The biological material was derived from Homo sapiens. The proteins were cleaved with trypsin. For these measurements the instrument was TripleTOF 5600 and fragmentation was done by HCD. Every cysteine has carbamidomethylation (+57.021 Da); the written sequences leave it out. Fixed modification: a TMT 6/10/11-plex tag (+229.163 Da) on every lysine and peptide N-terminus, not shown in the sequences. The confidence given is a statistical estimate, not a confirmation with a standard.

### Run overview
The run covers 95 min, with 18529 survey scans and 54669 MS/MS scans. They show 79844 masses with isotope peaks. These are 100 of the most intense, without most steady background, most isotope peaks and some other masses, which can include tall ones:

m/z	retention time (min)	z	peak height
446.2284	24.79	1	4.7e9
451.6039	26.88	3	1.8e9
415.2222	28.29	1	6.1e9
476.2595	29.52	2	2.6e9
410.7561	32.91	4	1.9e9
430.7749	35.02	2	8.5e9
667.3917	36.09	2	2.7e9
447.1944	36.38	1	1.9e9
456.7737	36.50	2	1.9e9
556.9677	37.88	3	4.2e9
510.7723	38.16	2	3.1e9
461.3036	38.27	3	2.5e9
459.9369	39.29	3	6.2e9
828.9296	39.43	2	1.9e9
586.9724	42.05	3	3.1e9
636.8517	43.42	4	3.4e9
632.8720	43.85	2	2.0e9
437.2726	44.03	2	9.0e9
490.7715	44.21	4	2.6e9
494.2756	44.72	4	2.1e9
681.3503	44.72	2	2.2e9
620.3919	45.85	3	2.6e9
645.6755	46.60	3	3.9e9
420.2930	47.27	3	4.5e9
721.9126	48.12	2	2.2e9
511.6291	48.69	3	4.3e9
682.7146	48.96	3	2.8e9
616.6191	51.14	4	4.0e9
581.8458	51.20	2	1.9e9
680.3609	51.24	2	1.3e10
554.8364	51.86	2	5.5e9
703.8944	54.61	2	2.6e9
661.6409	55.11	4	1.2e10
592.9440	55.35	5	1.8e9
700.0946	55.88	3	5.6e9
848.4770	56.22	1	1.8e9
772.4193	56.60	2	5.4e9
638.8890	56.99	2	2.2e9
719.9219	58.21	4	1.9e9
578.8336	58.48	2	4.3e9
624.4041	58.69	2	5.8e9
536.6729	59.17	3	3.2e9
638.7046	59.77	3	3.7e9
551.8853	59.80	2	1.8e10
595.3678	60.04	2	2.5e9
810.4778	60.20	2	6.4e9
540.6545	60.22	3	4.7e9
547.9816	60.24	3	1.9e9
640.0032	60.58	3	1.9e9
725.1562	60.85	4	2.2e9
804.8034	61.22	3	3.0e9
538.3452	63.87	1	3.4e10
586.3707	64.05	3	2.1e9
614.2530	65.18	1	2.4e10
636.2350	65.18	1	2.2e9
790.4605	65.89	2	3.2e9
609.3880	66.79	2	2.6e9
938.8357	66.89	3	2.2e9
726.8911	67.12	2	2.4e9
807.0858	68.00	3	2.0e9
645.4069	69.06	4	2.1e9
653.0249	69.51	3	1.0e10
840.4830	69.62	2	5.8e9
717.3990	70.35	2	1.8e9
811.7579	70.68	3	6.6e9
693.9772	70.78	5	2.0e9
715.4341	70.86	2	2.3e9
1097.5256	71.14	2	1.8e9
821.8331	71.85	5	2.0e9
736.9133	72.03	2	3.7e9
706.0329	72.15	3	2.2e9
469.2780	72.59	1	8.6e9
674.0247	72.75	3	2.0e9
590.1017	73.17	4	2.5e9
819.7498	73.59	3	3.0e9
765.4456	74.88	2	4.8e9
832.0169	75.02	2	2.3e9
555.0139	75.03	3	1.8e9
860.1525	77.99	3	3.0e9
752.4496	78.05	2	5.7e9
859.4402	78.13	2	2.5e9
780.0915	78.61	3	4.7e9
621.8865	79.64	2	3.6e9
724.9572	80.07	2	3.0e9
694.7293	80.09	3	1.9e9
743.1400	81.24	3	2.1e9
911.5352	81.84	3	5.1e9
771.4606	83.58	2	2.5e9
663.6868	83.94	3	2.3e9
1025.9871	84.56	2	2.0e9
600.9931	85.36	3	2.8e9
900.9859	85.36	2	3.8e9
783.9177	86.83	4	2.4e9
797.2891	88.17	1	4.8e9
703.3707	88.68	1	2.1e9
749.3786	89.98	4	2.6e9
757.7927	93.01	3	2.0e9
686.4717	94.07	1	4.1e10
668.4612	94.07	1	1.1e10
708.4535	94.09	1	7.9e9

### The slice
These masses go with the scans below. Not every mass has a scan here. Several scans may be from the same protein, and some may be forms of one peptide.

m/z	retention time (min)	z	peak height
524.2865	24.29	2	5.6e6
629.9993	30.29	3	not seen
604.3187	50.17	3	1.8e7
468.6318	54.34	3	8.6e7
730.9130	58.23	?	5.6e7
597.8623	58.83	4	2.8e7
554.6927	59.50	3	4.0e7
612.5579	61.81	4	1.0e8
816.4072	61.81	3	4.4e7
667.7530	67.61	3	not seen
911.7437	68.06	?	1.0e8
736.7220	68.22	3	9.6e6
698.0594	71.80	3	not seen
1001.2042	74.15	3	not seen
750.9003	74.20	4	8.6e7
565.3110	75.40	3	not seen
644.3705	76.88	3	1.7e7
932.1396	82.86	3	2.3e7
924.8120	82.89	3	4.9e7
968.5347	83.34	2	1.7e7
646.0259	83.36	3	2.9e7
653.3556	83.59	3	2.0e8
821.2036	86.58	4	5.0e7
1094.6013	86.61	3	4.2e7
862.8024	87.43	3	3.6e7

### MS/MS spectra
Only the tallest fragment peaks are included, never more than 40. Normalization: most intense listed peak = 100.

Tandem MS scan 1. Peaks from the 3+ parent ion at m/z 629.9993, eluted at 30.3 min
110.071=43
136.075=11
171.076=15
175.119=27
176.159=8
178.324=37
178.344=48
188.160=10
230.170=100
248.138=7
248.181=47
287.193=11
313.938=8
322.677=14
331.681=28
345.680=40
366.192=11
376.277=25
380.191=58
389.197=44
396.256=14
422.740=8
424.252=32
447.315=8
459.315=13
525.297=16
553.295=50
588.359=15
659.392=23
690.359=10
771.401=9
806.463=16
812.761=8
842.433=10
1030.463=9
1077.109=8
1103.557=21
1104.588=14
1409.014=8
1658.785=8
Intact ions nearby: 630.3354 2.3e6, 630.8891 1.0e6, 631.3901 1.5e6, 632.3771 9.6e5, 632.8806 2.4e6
Identified fragments:
376.28,y1
287.19,b1
424.25,b2
553.30,b3
690.36,b4
345.68,b4 2+
389.20,b5 2+
459.32,y2-CH4SO
588.36,y3-CH4SO
659.39,y4-CH4SO
806.46,y5-CH4SO
380.19,b5-H2O 2+
396.26,a2
525.30,a3
110.07,immonium H
230.17,intact tag
Proposed peptide: GHEHSIQFAEM(ox)K 99%
Protein: Tenascin (TNC, P24821)

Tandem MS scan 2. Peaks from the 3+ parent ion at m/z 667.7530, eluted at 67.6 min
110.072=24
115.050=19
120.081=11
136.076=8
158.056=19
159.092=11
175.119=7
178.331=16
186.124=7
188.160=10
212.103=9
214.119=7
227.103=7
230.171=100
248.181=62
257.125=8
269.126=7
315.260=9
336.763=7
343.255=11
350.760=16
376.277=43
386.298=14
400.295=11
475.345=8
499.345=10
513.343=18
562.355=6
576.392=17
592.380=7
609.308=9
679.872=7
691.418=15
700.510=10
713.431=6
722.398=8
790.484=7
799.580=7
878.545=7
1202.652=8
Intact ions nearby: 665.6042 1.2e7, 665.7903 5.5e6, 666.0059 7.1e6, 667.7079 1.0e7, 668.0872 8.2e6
Identified fragments:
376.28,y1
475.35,y2
576.39,y3
691.42,y4
790.48,y5
343.26,b1
700.51,b2
350.76,b2 2+
799.58,b3
400.30,b3 2+
513.34,b5 2+
713.43,b8 2+
315.26,a1
159.09,immonium W
230.17,intact tag
Proposed peptide: LKVPEWVDTVK 99%
Protein: Small ribosomal subunit protein eS19 (RPS19, P39019)

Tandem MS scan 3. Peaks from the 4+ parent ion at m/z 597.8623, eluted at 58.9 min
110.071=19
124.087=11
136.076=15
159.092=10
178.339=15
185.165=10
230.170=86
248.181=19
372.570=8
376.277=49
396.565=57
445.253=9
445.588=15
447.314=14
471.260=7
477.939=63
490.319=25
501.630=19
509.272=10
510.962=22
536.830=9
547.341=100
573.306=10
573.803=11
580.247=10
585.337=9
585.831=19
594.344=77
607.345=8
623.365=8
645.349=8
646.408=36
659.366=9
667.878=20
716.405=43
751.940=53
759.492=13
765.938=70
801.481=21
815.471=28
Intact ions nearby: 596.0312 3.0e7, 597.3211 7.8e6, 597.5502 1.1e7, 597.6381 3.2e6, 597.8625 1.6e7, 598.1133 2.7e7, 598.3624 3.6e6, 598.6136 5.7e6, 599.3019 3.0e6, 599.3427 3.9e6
Identified fragments:
376.28,y1
490.32,y2
547.34,y3
646.41,y4
759.49,y5
536.83,b5 2+
594.34,b6 2+
396.57,b6 3+
667.88,b7 2+
445.59,b7 3+
716.41,b8 2+
477.94,b8 3+
765.94,b9 2+
510.96,b9 3+
815.47,b10 2+
585.34,b6-H2O 2+
585.83,b6-NH3 2+
659.37,b7-NH3 2+
230.17,intact tag
Proposed peptide: VKDRDDFPVVLVGNK 99%
Protein: Ras-related protein R-Ras (RRAS, P10301)

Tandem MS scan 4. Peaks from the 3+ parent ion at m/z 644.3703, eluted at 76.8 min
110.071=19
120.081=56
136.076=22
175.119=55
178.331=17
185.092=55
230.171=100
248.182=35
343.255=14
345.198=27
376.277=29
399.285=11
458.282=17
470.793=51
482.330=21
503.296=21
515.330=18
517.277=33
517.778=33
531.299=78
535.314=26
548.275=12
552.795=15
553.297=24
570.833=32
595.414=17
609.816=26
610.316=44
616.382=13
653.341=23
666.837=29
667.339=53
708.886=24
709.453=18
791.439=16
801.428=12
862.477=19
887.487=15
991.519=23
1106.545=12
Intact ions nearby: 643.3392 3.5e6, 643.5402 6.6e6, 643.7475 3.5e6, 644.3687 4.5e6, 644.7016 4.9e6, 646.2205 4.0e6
Identified fragments:
175.12,y1
515.33,y4
791.44,y6
862.48,y7
991.52,y8
1106.55,y9
343.26,b1
470.79,b6 2+
535.31,b7 2+
570.83,b8 2+
708.89,b10 2+
482.33,b2-NH3
595.41,b3-NH3
709.45,b4-NH3
120.08,immonium F
230.17,intact tag
Proposed peptide: LRLNVDEAFEQLVR 99%
Protein: Ras-related protein R-Ras (RRAS, P10301)

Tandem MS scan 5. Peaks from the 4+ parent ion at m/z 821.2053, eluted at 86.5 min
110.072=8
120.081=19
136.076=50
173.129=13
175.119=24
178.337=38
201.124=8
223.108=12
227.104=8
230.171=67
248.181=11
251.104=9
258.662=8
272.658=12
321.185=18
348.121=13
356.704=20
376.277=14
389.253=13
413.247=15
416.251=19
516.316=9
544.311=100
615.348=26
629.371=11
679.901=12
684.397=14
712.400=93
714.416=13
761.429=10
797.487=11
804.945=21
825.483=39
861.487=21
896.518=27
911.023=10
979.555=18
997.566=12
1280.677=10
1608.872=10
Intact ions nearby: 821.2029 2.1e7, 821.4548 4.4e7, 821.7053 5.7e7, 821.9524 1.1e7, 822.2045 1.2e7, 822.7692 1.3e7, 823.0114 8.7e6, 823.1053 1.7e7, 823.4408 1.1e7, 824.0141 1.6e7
Identified fragments:
175.12,y1
389.25,y3
615.35,y5
714.42,y6
629.37,y9 2+
679.90,y10 2+
761.43,y11 2+
1608.87,y12
804.95,y12 2+
861.49,y13 2+
911.02,y14 2+
416.25,b1
544.31,b2
712.40,b4
825.48,b5
896.52,b6
997.57,b7
979.56,b7-H2O
1280.68,b10-H2O
516.32,a2
797.49,a5
173.13,TV-CO internal
201.12,TV internal
223.11,SY-CO internal
227.10,PE internal
251.10,SY internal
136.08,immonium Y
230.17,intact tag
Proposed peptide: WQPAIATVDSYVISYTGEKVPEITR 99%
Protein: Tenascin (TNC, P24821)

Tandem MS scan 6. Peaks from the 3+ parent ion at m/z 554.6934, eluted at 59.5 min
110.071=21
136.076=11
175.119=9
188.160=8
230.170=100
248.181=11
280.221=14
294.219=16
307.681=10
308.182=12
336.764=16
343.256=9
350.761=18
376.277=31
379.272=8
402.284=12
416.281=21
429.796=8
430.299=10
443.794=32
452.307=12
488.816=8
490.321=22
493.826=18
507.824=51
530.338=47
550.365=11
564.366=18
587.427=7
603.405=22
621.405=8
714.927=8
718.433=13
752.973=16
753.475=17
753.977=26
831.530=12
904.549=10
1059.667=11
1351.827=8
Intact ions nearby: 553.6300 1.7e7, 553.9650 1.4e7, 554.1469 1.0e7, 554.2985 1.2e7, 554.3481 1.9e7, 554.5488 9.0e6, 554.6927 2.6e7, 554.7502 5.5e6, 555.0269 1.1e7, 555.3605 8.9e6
Identified fragments:
376.28,y1
490.32,y2
603.41,y3
718.43,y4
587.43,b1
294.22,b1 2+
350.76,b2 2+
416.28,b3 2+
1059.67,b5
530.34,b5 2+
230.17,intact tag
Proposed peptide: KLMLDLNK 99%
Protein: Trifunctional enzyme subunit beta, mitochondrial (HADHB, P55084)

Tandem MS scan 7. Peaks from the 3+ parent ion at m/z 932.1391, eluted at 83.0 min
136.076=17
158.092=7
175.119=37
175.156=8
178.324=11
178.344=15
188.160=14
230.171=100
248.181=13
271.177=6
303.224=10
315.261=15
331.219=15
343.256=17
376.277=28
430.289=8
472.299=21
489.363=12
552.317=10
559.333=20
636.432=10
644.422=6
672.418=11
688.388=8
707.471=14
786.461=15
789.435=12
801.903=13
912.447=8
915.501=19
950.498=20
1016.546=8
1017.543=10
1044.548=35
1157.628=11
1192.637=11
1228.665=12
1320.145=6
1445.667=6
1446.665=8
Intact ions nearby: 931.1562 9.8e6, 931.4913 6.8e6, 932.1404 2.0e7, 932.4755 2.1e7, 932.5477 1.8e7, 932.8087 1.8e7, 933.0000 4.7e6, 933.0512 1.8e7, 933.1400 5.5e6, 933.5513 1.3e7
Identified fragments:
175.12,y1
552.32,y4
950.50,y8
1192.64,y10
331.22,b1
430.29,b2
688.39,b5
789.44,b6
158.09,y1-NH3
271.18,y2-NH3
303.22,a1
136.08,immonium Y
230.17,intact tag
Proposed peptide: TVSGNTVEYALTDLEPATEYTLR and a sodium ion in place of a proton (+21.982 Da), position not fixed by the fragments 40% / something unlisted 60%
Protein: Tenascin (TNC, P24821), if the peptide is right

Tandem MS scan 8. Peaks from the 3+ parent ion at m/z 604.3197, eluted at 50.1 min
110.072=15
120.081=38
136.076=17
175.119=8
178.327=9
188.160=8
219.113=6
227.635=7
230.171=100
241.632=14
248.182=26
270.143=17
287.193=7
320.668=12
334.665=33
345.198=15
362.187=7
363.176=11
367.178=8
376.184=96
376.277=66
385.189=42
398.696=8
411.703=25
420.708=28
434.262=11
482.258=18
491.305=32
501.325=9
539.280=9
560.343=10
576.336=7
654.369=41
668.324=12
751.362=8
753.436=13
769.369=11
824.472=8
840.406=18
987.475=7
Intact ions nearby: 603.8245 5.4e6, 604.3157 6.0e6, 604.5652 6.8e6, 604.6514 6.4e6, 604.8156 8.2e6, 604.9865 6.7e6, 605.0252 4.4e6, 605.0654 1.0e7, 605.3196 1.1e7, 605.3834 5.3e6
Identified fragments:
376.28,y1
491.31,y2
654.37,y3
753.44,y4
824.47,y5
345.20,b1
482.26,b2
241.63,b2 2+
539.28,b3
270.14,b3 2+
668.32,b4
334.67,b4 2+
769.37,b5
385.19,b5 2+
840.41,b6
420.71,b6 2+
987.48,b7
751.36,b5-H2O
376.18,b5-H2O 2+
411.70,b6-H2O 2+
219.11,AF internal
110.07,immonium H
120.08,immonium F
136.08,immonium Y
230.17,intact tag
Proposed peptide: DHGETAFAVYDK 99%
Protein: Tenascin (TNC, P24821)

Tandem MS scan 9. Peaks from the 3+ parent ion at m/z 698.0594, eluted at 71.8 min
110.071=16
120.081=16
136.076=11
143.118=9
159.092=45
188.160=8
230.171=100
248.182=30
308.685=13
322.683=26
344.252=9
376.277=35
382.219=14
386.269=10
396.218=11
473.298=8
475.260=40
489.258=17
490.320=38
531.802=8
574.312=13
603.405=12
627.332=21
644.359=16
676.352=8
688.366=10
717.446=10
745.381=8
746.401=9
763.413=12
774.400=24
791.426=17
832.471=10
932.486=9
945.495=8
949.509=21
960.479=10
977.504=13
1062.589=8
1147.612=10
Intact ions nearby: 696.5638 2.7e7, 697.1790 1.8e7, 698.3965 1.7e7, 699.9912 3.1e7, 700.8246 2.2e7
Identified fragments:
376.28,y1
490.32,y2
603.41,y3
717.45,y4
832.47,y5
386.27,b1
644.36,b3
322.68,b3 2+
791.43,b4
396.22,b4 2+
977.50,b5
489.26,b5 2+
1147.61,b7
574.31,b7 2+
688.37,b9 2+
745.38,b10 2+
473.30,y2-NH3
627.33,b3-NH3
774.40,b4-NH3
960.48,b5-NH3
949.51,a5
120.08,immonium F
159.09,immonium W
230.17,intact tag
Proposed peptide: REEFWLGLDNLNK 99%
Protein: Tenascin (TNC, P24821)

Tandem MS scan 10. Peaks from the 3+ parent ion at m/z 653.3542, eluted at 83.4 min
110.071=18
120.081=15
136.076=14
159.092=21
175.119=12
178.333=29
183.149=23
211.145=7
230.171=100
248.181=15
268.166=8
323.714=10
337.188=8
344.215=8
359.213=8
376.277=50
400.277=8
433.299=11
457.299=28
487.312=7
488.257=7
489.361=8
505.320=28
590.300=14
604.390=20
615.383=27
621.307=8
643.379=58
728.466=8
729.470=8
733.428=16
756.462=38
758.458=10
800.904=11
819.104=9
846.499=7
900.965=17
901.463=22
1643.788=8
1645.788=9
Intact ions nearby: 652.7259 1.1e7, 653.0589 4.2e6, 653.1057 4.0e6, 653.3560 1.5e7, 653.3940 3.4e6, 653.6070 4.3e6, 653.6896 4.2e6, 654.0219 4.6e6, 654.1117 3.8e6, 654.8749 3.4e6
Identified fragments: none
Proposed peptide: no confident match

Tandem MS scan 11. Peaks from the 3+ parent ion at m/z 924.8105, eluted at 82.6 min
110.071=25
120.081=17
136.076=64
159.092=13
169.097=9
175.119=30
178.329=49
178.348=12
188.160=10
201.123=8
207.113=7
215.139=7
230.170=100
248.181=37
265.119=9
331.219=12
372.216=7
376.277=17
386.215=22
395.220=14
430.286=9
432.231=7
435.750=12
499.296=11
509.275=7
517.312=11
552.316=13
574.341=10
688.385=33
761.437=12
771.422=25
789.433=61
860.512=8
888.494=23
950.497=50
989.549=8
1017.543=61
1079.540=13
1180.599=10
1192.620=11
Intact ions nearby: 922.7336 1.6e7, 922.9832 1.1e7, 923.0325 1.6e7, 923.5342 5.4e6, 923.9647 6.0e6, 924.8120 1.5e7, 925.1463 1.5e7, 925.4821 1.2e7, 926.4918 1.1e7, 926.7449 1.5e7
Identified fragments:
175.12,y1
552.32,y4
950.50,y8
1079.54,y9
1192.62,y10
331.22,b1
430.29,b2
517.31,b3
574.34,b4
688.39,b5
789.43,b6
888.49,b7
1017.54,b8
1180.60,b9
771.42,b6-H2O
761.44,a6
989.55,a8
169.10,PA internal
201.12,TV internal
215.14,LT internal
265.12,YT internal
136.08,immonium Y
230.17,intact tag
Proposed peptide: TVSGNTVEYALTDLEPATEYTLR 99%
Protein: Tenascin (TNC, P24821)

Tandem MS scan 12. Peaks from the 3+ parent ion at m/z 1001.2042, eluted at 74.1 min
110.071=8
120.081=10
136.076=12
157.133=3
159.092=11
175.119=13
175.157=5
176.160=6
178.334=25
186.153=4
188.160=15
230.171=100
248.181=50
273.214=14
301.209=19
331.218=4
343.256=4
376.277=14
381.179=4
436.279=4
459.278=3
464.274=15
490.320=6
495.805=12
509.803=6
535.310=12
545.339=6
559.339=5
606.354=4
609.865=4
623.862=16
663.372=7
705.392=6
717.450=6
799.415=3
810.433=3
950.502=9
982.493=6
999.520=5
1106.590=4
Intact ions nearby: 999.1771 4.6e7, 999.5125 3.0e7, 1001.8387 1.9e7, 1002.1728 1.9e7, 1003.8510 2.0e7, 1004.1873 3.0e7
Identified fragments:
376.28,y1
490.32,y2
717.45,y4
301.21,b1
464.27,b2
535.31,b3
606.35,b4
663.37,b5
810.43,b6
982.49,b8
273.21,a1
436.28,a2
120.08,immonium F
136.08,immonium Y
159.09,immonium W
230.17,intact tag
Proposed peptide: AYAAGFGDRREEFWLGLDNLNK at M+1 90%
Protein: Tenascin (TNC, P24821)

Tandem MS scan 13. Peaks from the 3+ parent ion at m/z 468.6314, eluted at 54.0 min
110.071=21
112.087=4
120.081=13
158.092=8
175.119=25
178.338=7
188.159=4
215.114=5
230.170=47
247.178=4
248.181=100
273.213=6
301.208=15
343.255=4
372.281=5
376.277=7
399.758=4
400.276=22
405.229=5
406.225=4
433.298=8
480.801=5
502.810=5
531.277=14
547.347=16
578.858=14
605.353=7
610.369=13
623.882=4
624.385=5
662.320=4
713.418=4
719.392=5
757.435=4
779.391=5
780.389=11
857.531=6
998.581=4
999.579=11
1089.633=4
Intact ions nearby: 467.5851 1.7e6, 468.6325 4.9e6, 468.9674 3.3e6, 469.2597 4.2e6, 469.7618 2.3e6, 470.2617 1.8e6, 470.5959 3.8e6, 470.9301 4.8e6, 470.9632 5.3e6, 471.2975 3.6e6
Identified fragments:
175.12,y1
857.53,y8
502.81,y9 2+
301.21,b1
400.28,b2
547.35,b3
158.09,y1-NH3
215.11,y2-NH3
273.21,a1
372.28,a2
112.09,immonium R-NH3
120.08,immonium F
230.17,intact tag
Proposed peptide: AVFRAITIAGR 40% / something unlisted 60%
Protein: Dihydropyrimidinase-related protein 1 (CRMP1, Q14194), if the peptide is right

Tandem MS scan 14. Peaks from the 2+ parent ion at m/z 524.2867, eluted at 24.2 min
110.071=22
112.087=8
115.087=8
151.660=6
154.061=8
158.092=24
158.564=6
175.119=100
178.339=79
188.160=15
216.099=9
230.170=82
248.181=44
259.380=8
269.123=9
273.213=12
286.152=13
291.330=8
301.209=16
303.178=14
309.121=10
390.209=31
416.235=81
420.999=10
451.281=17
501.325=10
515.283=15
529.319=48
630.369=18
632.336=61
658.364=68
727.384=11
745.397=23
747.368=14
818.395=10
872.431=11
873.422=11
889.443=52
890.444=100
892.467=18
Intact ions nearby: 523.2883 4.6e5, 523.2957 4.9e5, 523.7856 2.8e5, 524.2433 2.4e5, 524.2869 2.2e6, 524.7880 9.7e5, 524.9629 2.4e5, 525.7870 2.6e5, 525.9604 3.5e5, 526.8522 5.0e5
Identified fragments:
175.12,y1
303.18,y2
390.21,y3
632.34,y5
747.37,y6
301.21,b1
416.24,b2
529.32,b3
658.36,b4
745.40,b5
158.09,y1-NH3
286.15,y2-NH3
727.38,b5-H2O
273.21,a1
501.33,a3
630.37,a4
515.28,precursor-H2O 2+
216.10,SQ internal
112.09,immonium R-NH3
230.17,intact tag
Proposed peptide: ADLESQR 99%
Protein: Ras-related protein R-Ras (RRAS, P10301)

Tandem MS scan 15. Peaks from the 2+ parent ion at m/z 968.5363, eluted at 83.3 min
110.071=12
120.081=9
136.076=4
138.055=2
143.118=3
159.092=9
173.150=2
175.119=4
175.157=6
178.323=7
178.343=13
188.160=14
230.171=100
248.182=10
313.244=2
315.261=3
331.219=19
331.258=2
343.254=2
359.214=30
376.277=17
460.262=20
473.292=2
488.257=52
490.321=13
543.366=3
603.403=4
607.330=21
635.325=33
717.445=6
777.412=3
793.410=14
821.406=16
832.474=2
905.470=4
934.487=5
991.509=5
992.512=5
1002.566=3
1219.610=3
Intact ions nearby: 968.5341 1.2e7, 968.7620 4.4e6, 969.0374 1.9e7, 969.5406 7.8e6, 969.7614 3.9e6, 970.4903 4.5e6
Relative to scan 9, the neutral mass is about 156.10 Da lighter. Recurring here: that scan's y1, y2, y3, y4 and y5. Moved by the same mass: scan 9's b3 to 488.26 (b2 here), b4 to 635.33 (b3 here), b5 to 821.41 (b4 here), b7 to 991.51 (b6 here).
Identified fragments:
376.28,y1
490.32,y2
603.40,y3
717.45,y4
832.47,y5
359.21,b1
488.26,b2
635.33,b3
821.41,b4
934.49,b5
991.51,b6
473.29,y2-NH3
331.22,a1
460.26,a2
607.33,a3
793.41,a4
120.08,immonium F
159.09,immonium W
230.17,intact tag
992.51,b6 13C
Proposed peptide: EEFWLGLDNLNK 99%
Protein: Tenascin (TNC, P24821)

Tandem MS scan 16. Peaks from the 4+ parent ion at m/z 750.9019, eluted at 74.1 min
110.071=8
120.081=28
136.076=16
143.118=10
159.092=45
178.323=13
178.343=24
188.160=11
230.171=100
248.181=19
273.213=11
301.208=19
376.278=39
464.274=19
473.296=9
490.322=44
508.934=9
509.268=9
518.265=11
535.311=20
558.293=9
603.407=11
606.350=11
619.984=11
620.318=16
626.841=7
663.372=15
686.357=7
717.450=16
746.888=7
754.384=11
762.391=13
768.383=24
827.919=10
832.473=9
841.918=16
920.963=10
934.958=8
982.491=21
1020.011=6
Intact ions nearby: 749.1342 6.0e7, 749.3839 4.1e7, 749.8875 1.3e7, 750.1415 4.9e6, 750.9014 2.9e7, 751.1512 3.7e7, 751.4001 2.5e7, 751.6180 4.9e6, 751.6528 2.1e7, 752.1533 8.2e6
Against scan 9, this peptide measures about 908.42 Da heavier. Shared peaks include that scan's y1, y2, y3, y4 and y5.
Identified fragments:
376.28,y1
490.32,y2
603.41,y3
717.45,y4
832.47,y5
301.21,b1
464.27,b2
535.31,b3
606.35,b4
663.37,b5
982.49,b8
518.27,b12 3+
473.30,y2-NH3
768.38,b12-NH3 2+
841.92,b13-NH3 2+
934.96,b14-NH3 2+
1020.01,b16-NH3 2+
273.21,a1
120.08,immonium F
136.08,immonium Y
159.09,immonium W
230.17,intact tag
Proposed peptide: AYAAGFGDRREEFWLGLDNLNK 99%
Protein: Tenascin (TNC, P24821)

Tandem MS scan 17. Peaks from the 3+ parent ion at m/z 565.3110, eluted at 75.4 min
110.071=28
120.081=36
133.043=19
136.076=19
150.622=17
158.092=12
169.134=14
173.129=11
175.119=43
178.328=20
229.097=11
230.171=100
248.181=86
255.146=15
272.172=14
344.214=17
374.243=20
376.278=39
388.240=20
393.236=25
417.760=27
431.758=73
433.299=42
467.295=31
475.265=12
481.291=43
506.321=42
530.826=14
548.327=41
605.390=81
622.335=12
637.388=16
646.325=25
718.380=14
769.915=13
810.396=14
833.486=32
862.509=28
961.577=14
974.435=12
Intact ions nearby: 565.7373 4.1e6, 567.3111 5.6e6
Identified fragments:
175.12,y1
388.24,y6 2+
961.58,y8
481.29,y8 2+
158.09,y1-NH3
133.04,immonium C(cam)
230.17,intact tag
Proposed peptide: VACGDSVLARM(ox)LR at M+1 35% / something unlisted 65%
Protein: Reduced folate transporter (SLC19A1, P41440), if the peptide is right

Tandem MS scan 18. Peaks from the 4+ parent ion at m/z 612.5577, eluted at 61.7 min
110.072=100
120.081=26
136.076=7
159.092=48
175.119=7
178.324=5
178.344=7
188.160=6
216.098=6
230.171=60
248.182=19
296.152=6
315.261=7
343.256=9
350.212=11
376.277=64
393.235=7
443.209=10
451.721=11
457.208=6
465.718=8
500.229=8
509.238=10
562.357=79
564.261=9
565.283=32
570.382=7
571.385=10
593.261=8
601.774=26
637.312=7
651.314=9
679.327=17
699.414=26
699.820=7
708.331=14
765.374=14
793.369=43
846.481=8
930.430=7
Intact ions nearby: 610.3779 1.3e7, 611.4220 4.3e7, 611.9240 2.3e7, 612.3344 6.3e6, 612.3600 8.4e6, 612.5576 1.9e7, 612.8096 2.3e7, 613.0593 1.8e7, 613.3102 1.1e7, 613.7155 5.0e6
Identified fragments:
376.28,y1
562.36,y2
699.41,y3
350.21,y3 2+
846.48,y4
393.24,b1
565.28,b3
679.33,b4
793.37,b5
930.43,b6
465.72,b6 2+
509.24,b7 2+
601.77,b9 2+
651.31,b10 2+
708.33,b11 2+
457.21,b6-NH3 2+
500.23,b7-H2O 2+
564.26,b8-H2O 2+
593.26,b9-NH3 2+
699.82,b11-NH3 2+
765.37,a5
216.10,SQ internal
110.07,immonium H
120.08,immonium F
136.08,immonium Y
159.09,immonium W
230.17,intact tag
Proposed peptide: YGDNNHSQGVNWFHWK 99%
Protein: Tenascin (TNC, P24821)

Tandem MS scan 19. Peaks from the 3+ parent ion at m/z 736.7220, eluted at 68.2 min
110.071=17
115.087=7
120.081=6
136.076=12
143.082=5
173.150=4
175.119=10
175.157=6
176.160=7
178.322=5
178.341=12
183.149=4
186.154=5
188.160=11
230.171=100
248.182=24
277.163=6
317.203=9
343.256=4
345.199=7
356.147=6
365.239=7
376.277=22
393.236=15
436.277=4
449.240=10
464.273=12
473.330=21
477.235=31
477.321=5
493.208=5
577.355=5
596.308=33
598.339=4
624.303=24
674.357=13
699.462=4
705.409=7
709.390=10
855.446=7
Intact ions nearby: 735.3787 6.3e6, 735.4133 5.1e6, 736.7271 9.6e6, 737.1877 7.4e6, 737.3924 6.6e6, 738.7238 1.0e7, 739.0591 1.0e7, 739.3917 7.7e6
Identified fragments: none
Proposed peptide: unassigned

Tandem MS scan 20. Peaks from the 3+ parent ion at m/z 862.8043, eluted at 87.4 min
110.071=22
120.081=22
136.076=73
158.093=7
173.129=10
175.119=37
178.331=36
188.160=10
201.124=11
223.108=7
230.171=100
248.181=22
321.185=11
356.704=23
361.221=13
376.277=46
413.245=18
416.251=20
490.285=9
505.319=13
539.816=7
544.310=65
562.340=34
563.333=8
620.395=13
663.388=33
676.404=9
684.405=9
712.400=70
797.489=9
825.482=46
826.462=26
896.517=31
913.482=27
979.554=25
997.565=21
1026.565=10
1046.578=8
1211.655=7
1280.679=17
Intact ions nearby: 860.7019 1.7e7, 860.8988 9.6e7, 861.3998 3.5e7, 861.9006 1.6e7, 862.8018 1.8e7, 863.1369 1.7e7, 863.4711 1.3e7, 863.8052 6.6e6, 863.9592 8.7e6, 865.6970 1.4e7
Compared with scan 5, the neutral mass is about 695.40 Da lighter. The peaks in common include scan 5's b1, b2, b4, b5, b6 and b7. Moved by the same mass: that scan's y12 to 913.48 (y6 here).
Identified fragments:
376.28,y1
505.32,y2
562.34,y3
663.39,y4
826.46,y5
913.48,y6
1026.57,y7
416.25,b1
544.31,b2
712.40,b4
825.48,b5
896.52,b6
997.57,b7
1211.66,b9
979.55,b7-H2O
1280.68,b10-H2O
684.41,a4
797.49,a5
173.13,TV-CO internal
201.12,TV internal
136.08,immonium Y
230.17,intact tag
Proposed peptide: WQPAIATVDSYVISYTGEK 99%
Protein: Tenascin (TNC, P24821)

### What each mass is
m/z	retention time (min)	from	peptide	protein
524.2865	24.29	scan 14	ADLESQR	RRAS
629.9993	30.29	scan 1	GHEHSIQFAEM(ox)K	TNC
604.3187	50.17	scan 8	DHGETAFAVYDK	TNC
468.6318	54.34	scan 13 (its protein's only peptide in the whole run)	AVFRAITIAGR (only a guess)	CRMP1, if the peptide is right (rests on one peptide)
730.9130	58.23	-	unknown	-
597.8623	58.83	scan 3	VKDRDDFPVVLVGNK	RRAS
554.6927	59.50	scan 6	KLMLDLNK	HADHB
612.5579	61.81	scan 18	YGDNNHSQGVNWFHWK	TNC
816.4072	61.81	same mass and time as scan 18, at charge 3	YGDNNHSQGVNWFHWK	TNC
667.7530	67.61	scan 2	LKVPEWVDTVK	RPS19
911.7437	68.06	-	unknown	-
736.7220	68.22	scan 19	unknown	-
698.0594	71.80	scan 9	REEFWLGLDNLNK	TNC
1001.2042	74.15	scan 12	AYAAGFGDRREEFWLGLDNLNK at M+1	TNC
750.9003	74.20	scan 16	AYAAGFGDRREEFWLGLDNLNK	TNC
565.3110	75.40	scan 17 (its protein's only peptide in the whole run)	VACGDSVLARM(ox)LR at M+1 (only a guess)	SLC19A1, if the peptide is right (rests on one peptide)
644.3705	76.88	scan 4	LRLNVDEAFEQLVR	RRAS
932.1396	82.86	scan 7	TVSGNTVEYALTDLEPATEYTLR + a sodium ion in place of a proton (+21.982 Da) (site open) (only a guess)	TNC, if the peptide is right
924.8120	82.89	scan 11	TVSGNTVEYALTDLEPATEYTLR	TNC
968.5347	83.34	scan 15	EEFWLGLDNLNK	TNC
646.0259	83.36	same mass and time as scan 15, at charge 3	EEFWLGLDNLNK	TNC
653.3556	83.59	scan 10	unknown	-
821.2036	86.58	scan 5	WQPAIATVDSYVISYTGEKVPEITR	TNC
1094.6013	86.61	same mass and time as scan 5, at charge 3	WQPAIATVDSYVISYTGEKVPEITR	TNC
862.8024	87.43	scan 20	WQPAIATVDSYVISYTGEK	TNC

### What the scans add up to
- Scans 1, 5, 8, 9, 11, 12, 15, 16, 18 and 20: 9 peptides of Tenascin (TNC, P24821). These scans cover residues 1819-1866, 2042-2063, 2078-2089 and 2158-2185 of its 2201 residues. Scan 7 may belong here too.
- Scans 3, 4 and 14: 3 peptides of Ras-related protein R-Ras (RRAS, P10301). These scans cover residues 129-150 and 175-188 of its 218 residues.